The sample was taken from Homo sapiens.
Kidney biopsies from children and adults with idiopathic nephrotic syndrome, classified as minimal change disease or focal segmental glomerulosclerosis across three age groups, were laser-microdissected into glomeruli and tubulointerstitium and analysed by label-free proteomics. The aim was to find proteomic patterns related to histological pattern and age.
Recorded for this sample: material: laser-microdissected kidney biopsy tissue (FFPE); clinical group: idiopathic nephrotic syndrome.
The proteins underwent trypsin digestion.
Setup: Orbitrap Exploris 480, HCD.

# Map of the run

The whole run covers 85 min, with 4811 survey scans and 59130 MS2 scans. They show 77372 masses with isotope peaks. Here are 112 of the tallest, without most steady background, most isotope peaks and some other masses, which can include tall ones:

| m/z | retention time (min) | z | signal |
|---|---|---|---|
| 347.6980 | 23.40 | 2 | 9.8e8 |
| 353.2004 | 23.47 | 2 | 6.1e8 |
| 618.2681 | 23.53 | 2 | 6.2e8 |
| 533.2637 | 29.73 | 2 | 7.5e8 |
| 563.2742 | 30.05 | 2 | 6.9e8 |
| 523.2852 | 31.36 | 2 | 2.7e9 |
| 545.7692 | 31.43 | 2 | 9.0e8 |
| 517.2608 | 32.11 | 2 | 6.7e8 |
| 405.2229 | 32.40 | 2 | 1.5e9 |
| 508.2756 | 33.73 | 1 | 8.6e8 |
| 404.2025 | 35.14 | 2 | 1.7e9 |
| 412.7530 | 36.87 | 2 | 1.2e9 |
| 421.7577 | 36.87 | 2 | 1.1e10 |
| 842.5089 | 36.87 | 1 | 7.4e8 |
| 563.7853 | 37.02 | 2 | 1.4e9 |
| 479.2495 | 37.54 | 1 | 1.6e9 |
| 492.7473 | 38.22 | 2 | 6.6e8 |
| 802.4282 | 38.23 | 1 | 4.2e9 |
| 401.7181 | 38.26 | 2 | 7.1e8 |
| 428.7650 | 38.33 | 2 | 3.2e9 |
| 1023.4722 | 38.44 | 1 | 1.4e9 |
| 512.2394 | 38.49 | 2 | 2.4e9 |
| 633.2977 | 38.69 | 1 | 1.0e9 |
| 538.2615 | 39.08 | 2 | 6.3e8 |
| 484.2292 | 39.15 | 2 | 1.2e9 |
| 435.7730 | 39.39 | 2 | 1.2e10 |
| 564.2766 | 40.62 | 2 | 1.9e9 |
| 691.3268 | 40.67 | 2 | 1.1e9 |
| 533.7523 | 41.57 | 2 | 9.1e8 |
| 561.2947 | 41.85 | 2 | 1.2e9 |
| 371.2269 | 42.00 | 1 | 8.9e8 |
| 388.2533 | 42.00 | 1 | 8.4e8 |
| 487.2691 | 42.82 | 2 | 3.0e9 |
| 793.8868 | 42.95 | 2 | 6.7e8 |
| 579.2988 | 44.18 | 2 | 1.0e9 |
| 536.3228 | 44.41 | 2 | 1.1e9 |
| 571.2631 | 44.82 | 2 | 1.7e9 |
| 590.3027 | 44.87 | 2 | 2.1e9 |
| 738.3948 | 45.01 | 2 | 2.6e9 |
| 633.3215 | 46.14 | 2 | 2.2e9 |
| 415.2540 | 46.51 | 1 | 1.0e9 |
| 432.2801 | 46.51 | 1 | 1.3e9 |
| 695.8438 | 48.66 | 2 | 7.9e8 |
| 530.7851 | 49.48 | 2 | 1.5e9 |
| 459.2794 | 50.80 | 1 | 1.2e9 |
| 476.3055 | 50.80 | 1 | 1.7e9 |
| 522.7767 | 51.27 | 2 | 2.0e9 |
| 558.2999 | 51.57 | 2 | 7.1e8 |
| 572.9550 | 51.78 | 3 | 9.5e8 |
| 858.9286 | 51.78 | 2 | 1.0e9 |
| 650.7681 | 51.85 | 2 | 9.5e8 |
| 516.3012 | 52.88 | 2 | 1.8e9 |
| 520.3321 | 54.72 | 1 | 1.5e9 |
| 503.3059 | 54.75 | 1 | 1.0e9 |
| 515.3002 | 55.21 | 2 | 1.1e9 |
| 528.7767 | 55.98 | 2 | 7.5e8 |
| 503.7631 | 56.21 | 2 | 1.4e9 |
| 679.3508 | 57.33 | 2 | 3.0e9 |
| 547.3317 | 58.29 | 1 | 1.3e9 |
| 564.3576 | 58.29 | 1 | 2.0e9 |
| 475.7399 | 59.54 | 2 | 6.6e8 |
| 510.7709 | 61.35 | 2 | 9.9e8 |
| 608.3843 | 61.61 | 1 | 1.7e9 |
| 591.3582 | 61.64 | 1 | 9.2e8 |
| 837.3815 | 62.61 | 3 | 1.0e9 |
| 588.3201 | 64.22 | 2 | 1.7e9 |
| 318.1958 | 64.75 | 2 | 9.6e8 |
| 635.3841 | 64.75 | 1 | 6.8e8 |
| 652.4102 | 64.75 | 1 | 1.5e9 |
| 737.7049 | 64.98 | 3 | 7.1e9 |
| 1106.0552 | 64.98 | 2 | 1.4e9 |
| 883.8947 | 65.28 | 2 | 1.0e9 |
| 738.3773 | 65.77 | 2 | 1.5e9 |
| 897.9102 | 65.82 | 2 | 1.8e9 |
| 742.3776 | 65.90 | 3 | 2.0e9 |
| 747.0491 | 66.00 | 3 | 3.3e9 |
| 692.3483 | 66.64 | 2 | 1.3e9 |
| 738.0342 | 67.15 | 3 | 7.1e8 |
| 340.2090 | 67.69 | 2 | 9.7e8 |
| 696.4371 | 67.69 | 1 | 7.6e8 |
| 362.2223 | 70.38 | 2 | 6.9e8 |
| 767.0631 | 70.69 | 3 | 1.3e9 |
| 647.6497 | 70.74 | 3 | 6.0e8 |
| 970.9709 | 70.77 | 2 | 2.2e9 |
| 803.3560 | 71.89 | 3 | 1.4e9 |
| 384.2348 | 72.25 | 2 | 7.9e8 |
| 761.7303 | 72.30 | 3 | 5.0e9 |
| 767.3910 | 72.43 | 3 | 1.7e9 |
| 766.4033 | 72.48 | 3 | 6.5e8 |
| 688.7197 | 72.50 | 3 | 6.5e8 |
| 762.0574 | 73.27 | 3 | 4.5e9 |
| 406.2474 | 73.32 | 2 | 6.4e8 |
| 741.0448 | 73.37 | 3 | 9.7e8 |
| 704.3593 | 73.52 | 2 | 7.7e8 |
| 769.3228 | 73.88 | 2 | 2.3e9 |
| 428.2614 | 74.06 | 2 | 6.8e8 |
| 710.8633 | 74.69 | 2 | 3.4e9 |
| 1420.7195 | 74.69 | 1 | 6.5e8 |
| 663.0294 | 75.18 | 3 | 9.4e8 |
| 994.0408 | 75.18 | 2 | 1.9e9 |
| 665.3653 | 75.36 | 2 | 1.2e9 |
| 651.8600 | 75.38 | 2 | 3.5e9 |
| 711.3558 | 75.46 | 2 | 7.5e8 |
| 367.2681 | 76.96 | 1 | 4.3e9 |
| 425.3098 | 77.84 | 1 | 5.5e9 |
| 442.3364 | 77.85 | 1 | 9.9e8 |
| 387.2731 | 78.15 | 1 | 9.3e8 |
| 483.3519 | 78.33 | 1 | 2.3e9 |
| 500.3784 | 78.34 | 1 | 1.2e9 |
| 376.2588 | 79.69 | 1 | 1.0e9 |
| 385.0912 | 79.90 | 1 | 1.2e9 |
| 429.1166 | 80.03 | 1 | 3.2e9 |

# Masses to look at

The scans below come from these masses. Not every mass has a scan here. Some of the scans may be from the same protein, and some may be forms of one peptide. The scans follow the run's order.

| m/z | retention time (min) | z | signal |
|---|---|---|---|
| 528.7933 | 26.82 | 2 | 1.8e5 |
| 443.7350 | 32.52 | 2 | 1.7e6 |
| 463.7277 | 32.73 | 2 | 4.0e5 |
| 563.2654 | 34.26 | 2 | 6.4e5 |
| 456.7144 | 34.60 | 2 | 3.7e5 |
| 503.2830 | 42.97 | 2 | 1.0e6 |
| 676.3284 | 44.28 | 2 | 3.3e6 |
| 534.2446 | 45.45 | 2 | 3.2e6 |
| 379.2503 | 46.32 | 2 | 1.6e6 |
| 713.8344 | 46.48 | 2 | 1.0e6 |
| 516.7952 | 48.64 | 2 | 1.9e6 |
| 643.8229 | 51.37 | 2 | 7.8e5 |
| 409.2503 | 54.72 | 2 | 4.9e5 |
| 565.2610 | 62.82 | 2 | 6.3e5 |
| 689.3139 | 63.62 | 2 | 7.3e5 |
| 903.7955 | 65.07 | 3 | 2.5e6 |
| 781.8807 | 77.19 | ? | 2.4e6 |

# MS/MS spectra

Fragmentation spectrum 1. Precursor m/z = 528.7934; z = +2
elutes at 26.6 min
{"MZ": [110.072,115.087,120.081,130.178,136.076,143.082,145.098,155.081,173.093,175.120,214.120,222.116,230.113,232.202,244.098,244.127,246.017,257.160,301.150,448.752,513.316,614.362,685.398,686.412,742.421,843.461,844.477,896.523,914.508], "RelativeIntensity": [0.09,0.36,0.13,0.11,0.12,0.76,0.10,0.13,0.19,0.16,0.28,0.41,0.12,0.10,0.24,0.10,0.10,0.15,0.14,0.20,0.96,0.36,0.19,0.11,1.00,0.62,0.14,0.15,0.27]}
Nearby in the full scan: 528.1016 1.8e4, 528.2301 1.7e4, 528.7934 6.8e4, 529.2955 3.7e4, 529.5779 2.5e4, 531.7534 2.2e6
First choice: AAATGATPIAGR
Match probability: 99%
Annotation:
a_2 115.087
b_2 143.082
AT-CO internal 145.098
AT-H2O internal 155.081
AT internal 173.093
y_1 175.120
b_3 214.120
ATG internal 230.113
AATG internal 301.150
y_10-H2O 2+ 448.752
y_5 513.316
y_6 614.362
y_7 685.398
y_8 742.421
y_9 843.461
y_10 914.508

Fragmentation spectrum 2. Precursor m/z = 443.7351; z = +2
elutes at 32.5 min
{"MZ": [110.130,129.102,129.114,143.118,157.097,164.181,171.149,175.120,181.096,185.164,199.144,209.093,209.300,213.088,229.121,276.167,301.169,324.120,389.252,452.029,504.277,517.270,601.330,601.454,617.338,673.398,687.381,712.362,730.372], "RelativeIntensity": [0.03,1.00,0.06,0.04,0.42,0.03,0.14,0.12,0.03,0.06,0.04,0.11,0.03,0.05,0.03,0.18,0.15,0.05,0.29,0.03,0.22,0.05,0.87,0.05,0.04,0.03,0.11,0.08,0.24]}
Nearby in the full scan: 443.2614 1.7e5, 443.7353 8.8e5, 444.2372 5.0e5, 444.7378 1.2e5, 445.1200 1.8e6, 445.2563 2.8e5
First choice: GVEPDLTR
Match probability: 99%
Annotation:
a_2 129.102
immonium R 129.114
b_2 157.097
y_1 175.120
PD internal 213.088
y_2 276.167
y_5 2+ 301.169
y_3 389.252
y_4 504.277
y_5 601.330
y_6 730.372

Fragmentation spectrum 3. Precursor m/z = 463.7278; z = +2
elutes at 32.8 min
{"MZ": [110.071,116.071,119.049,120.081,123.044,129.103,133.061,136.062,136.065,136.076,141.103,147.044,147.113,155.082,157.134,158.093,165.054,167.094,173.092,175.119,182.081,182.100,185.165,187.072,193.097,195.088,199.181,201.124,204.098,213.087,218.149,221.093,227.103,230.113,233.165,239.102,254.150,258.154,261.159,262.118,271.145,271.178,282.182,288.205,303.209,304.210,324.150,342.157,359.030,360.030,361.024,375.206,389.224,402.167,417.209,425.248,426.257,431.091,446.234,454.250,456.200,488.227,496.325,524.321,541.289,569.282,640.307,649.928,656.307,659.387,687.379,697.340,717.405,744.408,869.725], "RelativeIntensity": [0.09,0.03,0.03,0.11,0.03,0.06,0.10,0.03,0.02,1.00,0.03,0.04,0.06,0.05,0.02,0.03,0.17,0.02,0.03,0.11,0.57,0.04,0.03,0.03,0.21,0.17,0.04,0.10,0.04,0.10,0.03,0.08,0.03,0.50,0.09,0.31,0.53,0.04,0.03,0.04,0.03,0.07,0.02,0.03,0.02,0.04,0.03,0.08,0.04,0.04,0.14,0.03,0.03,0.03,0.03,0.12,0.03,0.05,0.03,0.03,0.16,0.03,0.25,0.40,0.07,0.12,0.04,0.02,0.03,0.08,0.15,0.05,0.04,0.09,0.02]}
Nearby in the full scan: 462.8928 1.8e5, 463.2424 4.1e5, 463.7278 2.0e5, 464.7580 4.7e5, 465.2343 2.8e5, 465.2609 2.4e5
First choice: GHFNIQPN
Match probability: 98%
Annotation:
immonium H 110.071
immonium F 120.081
y_1 133.061
a_2 167.094
b_2 195.088
y_2-NH3 213.087
y_2 230.113
b_3-H2O 324.150
b_3 342.157
FNI internal 375.206
b_4 456.200
a_5 541.289
b_5 569.282
b_6 697.340

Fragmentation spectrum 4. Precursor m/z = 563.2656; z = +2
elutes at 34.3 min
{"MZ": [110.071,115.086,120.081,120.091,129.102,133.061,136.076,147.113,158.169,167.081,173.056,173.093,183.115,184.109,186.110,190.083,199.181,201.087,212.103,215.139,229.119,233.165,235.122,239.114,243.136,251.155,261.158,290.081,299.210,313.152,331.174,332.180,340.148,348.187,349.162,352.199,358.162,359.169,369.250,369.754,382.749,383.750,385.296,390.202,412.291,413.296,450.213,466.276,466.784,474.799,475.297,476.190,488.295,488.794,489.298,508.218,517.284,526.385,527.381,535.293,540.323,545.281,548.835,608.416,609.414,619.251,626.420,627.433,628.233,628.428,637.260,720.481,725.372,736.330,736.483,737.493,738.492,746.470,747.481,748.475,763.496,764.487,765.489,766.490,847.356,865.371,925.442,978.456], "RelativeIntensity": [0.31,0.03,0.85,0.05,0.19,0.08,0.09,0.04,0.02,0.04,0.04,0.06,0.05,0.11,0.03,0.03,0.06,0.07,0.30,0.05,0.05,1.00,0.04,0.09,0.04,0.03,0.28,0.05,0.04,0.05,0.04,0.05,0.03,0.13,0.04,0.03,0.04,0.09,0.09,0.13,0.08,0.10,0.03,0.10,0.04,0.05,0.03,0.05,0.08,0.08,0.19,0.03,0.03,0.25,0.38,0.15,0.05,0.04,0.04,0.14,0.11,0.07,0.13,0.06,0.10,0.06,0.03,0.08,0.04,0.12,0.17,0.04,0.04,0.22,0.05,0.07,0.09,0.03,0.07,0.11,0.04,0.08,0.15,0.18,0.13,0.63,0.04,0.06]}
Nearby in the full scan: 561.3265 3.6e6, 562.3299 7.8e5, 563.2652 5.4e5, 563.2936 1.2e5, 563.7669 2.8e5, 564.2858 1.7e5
First choice: FIEVEC[Carbamidomethyl]SNK
Match probability: 99%
Annotation:
immonium F 120.081
y_1-H2O 129.102
y_1 147.113
a_2 233.165
b_2 261.158
EVE-H2O internal 340.148
y_3 348.187
EVE internal 358.162
b_3 390.202
y_4 508.218
y_5-H2O 619.251
y_5 637.260
y_6 736.330
b_7-H2O 847.356
b_7 865.371
y_8 978.456

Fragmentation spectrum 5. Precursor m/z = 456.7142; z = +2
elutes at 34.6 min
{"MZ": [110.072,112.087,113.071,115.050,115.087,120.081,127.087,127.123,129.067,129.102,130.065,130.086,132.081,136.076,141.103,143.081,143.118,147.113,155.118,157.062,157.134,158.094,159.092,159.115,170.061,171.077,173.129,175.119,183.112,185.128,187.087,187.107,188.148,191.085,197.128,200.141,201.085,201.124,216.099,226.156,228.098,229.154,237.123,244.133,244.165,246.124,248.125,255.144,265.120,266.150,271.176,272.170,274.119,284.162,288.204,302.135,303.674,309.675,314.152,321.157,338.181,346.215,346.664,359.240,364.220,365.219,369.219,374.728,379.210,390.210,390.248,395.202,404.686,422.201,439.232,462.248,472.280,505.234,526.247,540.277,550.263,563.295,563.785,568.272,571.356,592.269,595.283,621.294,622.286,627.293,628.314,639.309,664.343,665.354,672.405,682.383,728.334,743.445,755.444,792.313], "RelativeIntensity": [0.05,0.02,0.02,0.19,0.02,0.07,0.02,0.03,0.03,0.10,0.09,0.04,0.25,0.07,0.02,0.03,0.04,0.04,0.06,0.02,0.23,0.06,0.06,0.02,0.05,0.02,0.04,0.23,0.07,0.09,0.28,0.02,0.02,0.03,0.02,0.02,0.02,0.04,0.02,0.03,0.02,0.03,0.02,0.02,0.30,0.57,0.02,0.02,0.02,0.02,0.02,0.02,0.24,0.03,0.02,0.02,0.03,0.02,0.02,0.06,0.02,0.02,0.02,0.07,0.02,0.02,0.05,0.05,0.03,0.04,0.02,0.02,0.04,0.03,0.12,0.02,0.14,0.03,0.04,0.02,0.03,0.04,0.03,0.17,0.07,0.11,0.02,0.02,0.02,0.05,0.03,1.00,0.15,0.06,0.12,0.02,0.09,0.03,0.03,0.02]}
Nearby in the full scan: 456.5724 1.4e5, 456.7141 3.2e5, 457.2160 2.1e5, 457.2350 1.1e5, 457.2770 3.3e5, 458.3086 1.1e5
First choice: SWAETYR
Match probability: 99%
Annotation:
immonium R-NH3 112.087
immonium Y 136.076
y_1-NH3 158.094
immonium W 159.092
y_1 175.119
a_2 246.124
b_2 274.119
AET internal 302.135
y_2-NH3 321.157
y_2 338.181
y_6-NH3 2+ 404.686
y_3-NH3 422.201
y_3 439.232
y_4-H2O 550.263
y_4 568.272
y_5-H2O 621.294
y_5-NH3 622.286
y_5 639.309

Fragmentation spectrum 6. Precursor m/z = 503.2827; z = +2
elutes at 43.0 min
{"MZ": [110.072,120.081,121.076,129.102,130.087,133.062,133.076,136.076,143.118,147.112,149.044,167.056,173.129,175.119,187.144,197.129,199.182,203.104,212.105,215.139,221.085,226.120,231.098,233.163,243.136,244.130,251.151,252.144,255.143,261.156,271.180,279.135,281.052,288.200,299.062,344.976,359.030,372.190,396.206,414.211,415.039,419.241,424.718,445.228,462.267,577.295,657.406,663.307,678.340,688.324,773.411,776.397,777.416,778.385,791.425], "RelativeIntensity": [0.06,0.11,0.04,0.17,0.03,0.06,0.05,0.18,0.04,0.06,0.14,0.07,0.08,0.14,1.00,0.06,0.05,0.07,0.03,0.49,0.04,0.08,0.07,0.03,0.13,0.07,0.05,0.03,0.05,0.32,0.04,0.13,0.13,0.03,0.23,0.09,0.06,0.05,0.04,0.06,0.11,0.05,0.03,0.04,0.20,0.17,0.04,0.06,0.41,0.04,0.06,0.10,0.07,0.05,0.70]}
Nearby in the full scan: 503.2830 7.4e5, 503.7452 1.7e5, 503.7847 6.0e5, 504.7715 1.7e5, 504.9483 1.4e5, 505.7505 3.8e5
First choice: TLLTDSSIR
Match probability: 99%
Annotation:
y_1 175.119
a_2 187.144
b_2-H2O 197.129
b_2 215.139
y_2-NH3 271.180
y_2 288.200
y_4 462.267
y_5 577.295
y_6 678.340
y_7-H2O 773.411
y_7 791.425

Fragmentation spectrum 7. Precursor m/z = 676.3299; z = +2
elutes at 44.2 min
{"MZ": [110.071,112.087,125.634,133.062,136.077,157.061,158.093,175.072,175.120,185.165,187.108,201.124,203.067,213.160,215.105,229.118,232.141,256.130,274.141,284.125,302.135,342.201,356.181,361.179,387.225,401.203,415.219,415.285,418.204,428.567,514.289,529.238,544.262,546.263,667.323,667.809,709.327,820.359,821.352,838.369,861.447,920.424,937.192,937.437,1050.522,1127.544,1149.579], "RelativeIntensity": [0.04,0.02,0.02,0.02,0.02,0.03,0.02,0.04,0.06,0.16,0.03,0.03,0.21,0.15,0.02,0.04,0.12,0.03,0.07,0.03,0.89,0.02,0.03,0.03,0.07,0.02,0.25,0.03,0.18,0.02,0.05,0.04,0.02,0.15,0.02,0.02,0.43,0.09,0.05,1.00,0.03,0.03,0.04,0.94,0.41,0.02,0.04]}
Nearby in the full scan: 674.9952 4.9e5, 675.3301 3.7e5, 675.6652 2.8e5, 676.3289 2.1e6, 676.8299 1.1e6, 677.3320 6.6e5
First choice: SDVLVEYQGEGR
Match probability: 99%
Annotation:
immonium R-NH3 112.087
immonium Y 136.077
y_1-NH3 158.093
a_2 175.072
y_1 175.120
VL-CO internal 185.165
DV-CO internal 187.108
VE-CO internal 201.124
b_2 203.067
VL internal 213.160
DV internal 215.105
VE internal 229.118
y_2 232.141
a_3 274.141
b_3-H2O 284.125
b_3 302.135
LVE internal 342.201
y_3 361.179
a_4 387.225
b_4 415.219
y_4 418.204
b_5 514.289
y_5-NH3 529.238
y_5 546.263
precursor-H2O 2+ 667.323
precursor-NH3 2+ 667.809
y_6 709.327
y_7-H2O 820.359
y_7 838.369
y_8 937.437
y_9 1050.522

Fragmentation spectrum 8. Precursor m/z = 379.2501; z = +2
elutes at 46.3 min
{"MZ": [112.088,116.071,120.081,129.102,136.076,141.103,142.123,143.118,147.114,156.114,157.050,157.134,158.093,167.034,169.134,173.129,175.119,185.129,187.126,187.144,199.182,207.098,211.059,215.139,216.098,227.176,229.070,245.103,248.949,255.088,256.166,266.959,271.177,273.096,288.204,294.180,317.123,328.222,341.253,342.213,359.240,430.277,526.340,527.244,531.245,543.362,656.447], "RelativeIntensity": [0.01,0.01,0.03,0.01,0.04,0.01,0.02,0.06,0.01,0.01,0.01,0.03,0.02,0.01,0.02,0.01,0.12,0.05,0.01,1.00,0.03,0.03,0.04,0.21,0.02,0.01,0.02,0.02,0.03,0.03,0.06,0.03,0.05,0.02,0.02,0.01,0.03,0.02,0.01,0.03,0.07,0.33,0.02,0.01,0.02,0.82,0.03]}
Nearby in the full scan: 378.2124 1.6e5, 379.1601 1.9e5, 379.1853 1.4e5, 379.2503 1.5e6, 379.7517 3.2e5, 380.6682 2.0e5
First choice: TLLAAIR
Match probability: 99%
Annotation:
immonium R-NH3 112.088
LA-CO internal 157.134
y_1-NH3 158.093
y_1 175.119
LA internal 185.129
a_2 187.144
LL-CO internal 199.182
b_2 215.139
LL internal 227.176
LAA internal 256.166
y_2-NH3 271.177
y_2 288.204
b_3 328.222
y_3-NH3 342.213
y_3 359.240
y_4 430.277
y_5-NH3 526.340
y_5 543.362
y_6 656.447

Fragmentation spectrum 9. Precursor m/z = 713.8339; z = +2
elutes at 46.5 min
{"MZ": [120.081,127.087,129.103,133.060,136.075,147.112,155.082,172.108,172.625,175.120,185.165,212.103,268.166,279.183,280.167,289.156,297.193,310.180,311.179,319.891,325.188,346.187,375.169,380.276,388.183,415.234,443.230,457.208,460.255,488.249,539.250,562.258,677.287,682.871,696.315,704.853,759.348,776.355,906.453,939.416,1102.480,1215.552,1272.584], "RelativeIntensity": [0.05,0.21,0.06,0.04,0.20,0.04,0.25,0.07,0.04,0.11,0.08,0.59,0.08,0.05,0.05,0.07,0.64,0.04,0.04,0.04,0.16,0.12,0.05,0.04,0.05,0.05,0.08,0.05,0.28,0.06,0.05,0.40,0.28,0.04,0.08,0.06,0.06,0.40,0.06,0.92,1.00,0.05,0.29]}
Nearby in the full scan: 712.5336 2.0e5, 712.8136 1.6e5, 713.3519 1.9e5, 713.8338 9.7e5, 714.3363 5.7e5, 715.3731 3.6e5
First choice: GPGLYYVDSEGNR
Match probability: 99%
Annotation:
a_2 127.087
immonium Y 136.075
b_2 155.082
y_1 175.120
b_3 212.103
PGL internal 268.166
a_4 297.193
b_4 325.188
y_3 346.187
a_5 460.255
b_5 488.249
y_5 562.258
y_6 677.287
y_7 776.355
y_8 939.416
y_9 1102.480
y_11 1272.584

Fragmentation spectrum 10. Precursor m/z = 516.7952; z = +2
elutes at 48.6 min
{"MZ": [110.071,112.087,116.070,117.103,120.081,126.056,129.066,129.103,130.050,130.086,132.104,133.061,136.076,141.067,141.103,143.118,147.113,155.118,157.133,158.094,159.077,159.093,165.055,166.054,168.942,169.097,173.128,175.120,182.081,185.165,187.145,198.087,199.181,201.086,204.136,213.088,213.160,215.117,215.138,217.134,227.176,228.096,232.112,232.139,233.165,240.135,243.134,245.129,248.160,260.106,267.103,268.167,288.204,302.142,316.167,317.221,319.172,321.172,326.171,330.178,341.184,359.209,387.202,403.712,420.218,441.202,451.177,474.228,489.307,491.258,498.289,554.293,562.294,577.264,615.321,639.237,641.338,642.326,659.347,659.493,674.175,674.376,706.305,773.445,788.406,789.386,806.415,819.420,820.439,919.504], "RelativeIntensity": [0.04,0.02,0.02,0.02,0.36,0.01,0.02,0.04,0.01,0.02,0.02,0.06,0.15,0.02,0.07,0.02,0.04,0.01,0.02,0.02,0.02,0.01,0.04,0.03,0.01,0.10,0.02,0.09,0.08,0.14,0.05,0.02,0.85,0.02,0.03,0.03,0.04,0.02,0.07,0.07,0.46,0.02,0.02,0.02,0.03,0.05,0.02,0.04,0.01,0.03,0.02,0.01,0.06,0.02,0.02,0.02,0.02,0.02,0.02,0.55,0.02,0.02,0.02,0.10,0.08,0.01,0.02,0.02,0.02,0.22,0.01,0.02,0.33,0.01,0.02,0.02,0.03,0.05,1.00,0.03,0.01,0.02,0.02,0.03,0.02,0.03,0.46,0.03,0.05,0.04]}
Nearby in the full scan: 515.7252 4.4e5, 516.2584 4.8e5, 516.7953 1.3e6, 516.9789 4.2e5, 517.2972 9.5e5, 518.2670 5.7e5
First choice: LIFPAATSGR
Match probability: 99%
Annotation:
immonium R-NH3 112.087
immonium F 120.081
PA-CO internal 141.103
y_1-NH3 158.094
PA internal 169.097
y_1 175.120
a_2 199.181
y_2-NH3 215.117
FP-CO internal 217.134
b_2 227.176
y_2 232.139
PAA internal 240.135
FP internal 245.129
y_3-NH3 302.142
FPA internal 316.167
y_3 319.172
y_7-H2O 2+ 321.172
y_7 2+ 330.178
PAAT internal 341.184
FPAA internal 387.202
y_8 2+ 403.712
y_4 420.218
y_5-NH3 474.228
y_5 491.258
y_6 562.294
y_7-H2O 641.338
y_7-NH3 642.326
y_7 659.347
y_8-H2O 788.406
y_8-NH3 789.386
y_8 806.415
y_9 919.504

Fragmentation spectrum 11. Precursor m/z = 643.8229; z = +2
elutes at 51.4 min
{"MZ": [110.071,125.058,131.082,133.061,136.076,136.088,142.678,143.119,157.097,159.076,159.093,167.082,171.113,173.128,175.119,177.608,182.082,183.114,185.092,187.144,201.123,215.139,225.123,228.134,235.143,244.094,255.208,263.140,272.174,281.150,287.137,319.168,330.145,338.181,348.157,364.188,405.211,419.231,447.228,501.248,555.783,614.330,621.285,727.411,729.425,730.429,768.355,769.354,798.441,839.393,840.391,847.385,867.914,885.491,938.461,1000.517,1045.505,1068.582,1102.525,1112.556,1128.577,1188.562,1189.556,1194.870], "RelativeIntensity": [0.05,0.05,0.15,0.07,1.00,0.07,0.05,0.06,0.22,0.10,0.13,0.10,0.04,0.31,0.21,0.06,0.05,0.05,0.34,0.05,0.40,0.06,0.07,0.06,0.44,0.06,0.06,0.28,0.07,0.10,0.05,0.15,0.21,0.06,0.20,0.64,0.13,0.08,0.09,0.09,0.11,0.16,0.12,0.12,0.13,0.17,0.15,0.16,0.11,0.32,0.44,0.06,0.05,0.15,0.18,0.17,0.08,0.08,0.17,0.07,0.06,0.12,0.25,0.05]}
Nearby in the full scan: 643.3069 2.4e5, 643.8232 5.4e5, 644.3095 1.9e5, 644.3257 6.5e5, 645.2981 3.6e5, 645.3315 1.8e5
First choice: SAQDSALLYYR
Match probability: 99%
Annotation:
a_2 131.082
immonium Y 136.076
b_2 159.076
y_1 175.119
b_3 287.137
y_2 338.181
y_3 501.248
y_9-H2O 2+ 555.783
y_4 614.330
y_5 727.411
y_6 798.441
y_7 885.491
y_8 1000.517
y_9 1128.577

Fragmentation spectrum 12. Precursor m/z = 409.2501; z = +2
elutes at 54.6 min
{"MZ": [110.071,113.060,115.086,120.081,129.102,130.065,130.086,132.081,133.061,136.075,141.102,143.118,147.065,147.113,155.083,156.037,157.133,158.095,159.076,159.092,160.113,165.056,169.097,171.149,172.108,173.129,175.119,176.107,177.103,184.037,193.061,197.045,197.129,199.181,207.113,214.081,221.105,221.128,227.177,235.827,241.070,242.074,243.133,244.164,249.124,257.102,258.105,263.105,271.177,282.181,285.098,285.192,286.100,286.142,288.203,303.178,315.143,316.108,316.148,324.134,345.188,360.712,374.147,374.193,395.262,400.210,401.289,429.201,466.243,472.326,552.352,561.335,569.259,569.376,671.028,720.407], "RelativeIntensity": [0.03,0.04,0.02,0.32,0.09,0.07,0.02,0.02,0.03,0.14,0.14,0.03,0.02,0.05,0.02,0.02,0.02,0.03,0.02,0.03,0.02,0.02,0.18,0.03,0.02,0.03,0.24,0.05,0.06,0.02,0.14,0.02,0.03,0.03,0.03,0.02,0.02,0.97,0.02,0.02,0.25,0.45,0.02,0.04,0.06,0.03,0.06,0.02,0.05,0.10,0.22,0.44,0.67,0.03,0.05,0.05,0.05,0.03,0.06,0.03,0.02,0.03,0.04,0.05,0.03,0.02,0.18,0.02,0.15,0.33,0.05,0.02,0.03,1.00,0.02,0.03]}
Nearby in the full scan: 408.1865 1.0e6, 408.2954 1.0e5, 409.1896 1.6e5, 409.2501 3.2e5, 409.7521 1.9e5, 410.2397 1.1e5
First choice: TFPAILR
Match probability: 98%
Annotation:
immonium F 120.081
PA-CO internal 141.102
y_1-NH3 158.095
PA internal 169.097
y_1 175.119
IL-CO internal 199.181
a_2 221.128
IL internal 227.177
b_2 249.124
y_2-NH3 271.177
PAI internal 282.181
y_5 2+ 285.192
y_2 288.203
y_3 401.289
y_4 472.326
y_5-NH3 552.352
y_5 569.376

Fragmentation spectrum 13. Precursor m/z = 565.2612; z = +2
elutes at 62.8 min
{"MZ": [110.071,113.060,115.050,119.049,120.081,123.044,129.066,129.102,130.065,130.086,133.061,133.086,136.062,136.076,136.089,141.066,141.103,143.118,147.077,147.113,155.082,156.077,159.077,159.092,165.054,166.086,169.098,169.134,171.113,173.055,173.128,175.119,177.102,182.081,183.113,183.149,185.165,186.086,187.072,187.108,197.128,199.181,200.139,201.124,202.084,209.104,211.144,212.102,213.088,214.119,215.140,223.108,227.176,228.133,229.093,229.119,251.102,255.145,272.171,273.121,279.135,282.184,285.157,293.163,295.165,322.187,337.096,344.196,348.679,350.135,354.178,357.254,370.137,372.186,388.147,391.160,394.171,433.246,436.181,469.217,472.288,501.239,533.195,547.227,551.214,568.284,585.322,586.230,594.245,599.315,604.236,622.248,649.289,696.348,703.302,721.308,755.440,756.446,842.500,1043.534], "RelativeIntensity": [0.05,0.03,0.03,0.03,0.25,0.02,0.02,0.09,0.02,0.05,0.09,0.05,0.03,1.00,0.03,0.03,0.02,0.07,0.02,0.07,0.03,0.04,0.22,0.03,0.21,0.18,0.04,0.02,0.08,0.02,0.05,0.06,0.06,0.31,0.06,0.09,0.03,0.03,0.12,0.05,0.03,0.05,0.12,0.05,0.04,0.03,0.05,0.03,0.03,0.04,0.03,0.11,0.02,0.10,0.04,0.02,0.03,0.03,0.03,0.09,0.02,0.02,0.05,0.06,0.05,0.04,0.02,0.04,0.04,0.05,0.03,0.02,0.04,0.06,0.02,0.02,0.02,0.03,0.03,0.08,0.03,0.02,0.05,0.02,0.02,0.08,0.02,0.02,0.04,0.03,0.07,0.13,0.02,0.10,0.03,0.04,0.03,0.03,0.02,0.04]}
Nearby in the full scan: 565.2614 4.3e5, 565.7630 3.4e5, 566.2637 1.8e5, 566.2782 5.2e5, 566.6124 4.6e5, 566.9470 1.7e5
First choice: DAYSGGAVNLY
Match probability: 99%
Annotation:
immonium Y 136.076
a_2 159.077
y_1 182.081
GGA internal 186.086
b_2 187.072
SGG internal 202.084
GAV internal 228.133
SGGA internal 273.121
AVN internal 285.157
y_2 295.165
b_3 350.135
b_6-H2O 533.195
b_6 551.214
b_7-H2O 604.236
b_7 622.248
b_8-H2O 703.302

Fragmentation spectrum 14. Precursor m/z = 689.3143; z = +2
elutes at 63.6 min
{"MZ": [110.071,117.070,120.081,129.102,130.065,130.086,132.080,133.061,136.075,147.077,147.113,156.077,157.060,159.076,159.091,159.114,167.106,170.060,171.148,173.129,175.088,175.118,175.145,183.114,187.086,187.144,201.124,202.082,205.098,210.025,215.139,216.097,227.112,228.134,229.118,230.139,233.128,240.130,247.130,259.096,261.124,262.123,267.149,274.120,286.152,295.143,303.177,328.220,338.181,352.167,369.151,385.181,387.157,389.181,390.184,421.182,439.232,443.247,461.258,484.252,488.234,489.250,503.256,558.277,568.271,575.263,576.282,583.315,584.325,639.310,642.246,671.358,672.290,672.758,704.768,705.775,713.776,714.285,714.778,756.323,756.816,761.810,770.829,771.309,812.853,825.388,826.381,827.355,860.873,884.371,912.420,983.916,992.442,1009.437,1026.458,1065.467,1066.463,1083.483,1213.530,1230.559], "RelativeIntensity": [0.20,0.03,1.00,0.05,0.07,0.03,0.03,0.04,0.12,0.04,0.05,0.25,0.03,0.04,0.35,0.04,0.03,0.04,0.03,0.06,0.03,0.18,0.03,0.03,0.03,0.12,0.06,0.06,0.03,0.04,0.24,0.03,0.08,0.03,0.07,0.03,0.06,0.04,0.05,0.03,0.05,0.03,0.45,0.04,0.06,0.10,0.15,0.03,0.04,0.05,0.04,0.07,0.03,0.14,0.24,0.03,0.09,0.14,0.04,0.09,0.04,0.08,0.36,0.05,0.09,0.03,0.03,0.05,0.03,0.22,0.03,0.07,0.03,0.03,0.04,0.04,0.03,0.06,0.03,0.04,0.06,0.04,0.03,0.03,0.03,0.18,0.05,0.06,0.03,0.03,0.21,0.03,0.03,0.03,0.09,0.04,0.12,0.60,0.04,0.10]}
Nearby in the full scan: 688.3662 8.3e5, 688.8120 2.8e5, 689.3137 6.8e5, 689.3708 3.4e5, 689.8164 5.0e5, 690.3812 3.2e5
Relative to scan 5, this peptide measures about 465.20 Da heavier. Shared peaks include scan 5's y_1, y_2, y_3, y_4 and y_5.
First choice: FFGNSWAETYR
Match probability: 99%
Annotation:
immonium F 120.081
immonium Y 136.075
immonium W 159.091
y_1 175.118
NS internal 202.082
FG internal 205.098
a_2 267.149
SW internal 274.120
b_2 295.143
y_2 338.181
b_3 352.167
y_3 439.232
y_4 568.271
y_5 639.310
y_6 825.388
y_7 912.420
y_8-NH3 1009.437
y_8 1026.458
y_9-H2O 1065.467
y_9-NH3 1066.463
y_9 1083.483
y_10-NH3 1213.530
y_10 1230.559

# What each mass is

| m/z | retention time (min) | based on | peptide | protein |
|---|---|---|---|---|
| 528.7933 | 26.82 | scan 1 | AAATGATPIAGR | RPSA2 (or a close relative) |
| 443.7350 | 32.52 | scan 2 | GVEPDLTR | CNDP2 |
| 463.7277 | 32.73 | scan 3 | GHFNIQPN | CYB5R1 |
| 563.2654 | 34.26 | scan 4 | FIEVEC[Carbamidomethyl]SNK | CNDP2 |
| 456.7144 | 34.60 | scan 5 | SWAETYR | AKR7A2 |
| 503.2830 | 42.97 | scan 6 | TLLTDSSIR | XPNPEP2 |
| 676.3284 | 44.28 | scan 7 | SDVLVEYQGEGR | GNS |
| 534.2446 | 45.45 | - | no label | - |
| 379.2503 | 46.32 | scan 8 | TLLAAIR | LAMA5 |
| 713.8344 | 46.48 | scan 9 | GPGLYYVDSEGNR | PSMB5 |
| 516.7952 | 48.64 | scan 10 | LIFPAATSGR | XPNPEP2 |
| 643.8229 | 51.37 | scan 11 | SAQDSALLYYR | LAMA5 |
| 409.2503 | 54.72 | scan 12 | TFPAILR | GNS |
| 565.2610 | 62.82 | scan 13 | DAYSGGAVNLY | PSMB5 |
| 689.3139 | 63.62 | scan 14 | FFGNSWAETYR | AKR7A2 |
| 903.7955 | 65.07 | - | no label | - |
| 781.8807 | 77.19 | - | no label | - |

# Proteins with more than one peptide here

- Scans 2 and 4: 2 peptides of Cytosolic non-specific dipeptidase (CNDP2, Q96KP4). These scans cover residues 217-225 and 406-413 of its 475 residues.
- Scans 5 and 14: 2 peptides of Aflatoxin B1 aldehyde reductase member 2 (AKR7A2, O43488). These scans cover residues 251-261 of its 359 residues.
- Scans 6 and 10: 2 peptides of Xaa-Pro aminopeptidase 2 (XPNPEP2, O43895). These scans cover residues 266-274 and 492-501 of its 674 residues.
- Scans 7 and 12: 2 peptides of N-acetylglucosamine-6-sulfatase (GNS, P15586). These scans cover residues 131-137 and 410-421 of its 552 residues.
- Scans 8 and 11: 2 peptides of Laminin subunit alpha-5 (LAMA5, O15230). These scans cover residues 2277-2283 and 3155-3165 of its 3695 residues.
- Scans 9 and 13: 2 peptides of Proteasome subunit beta type-5 (PSMB5, P28074). These scans cover residues 167-179 and 226-236 of its 263 residues.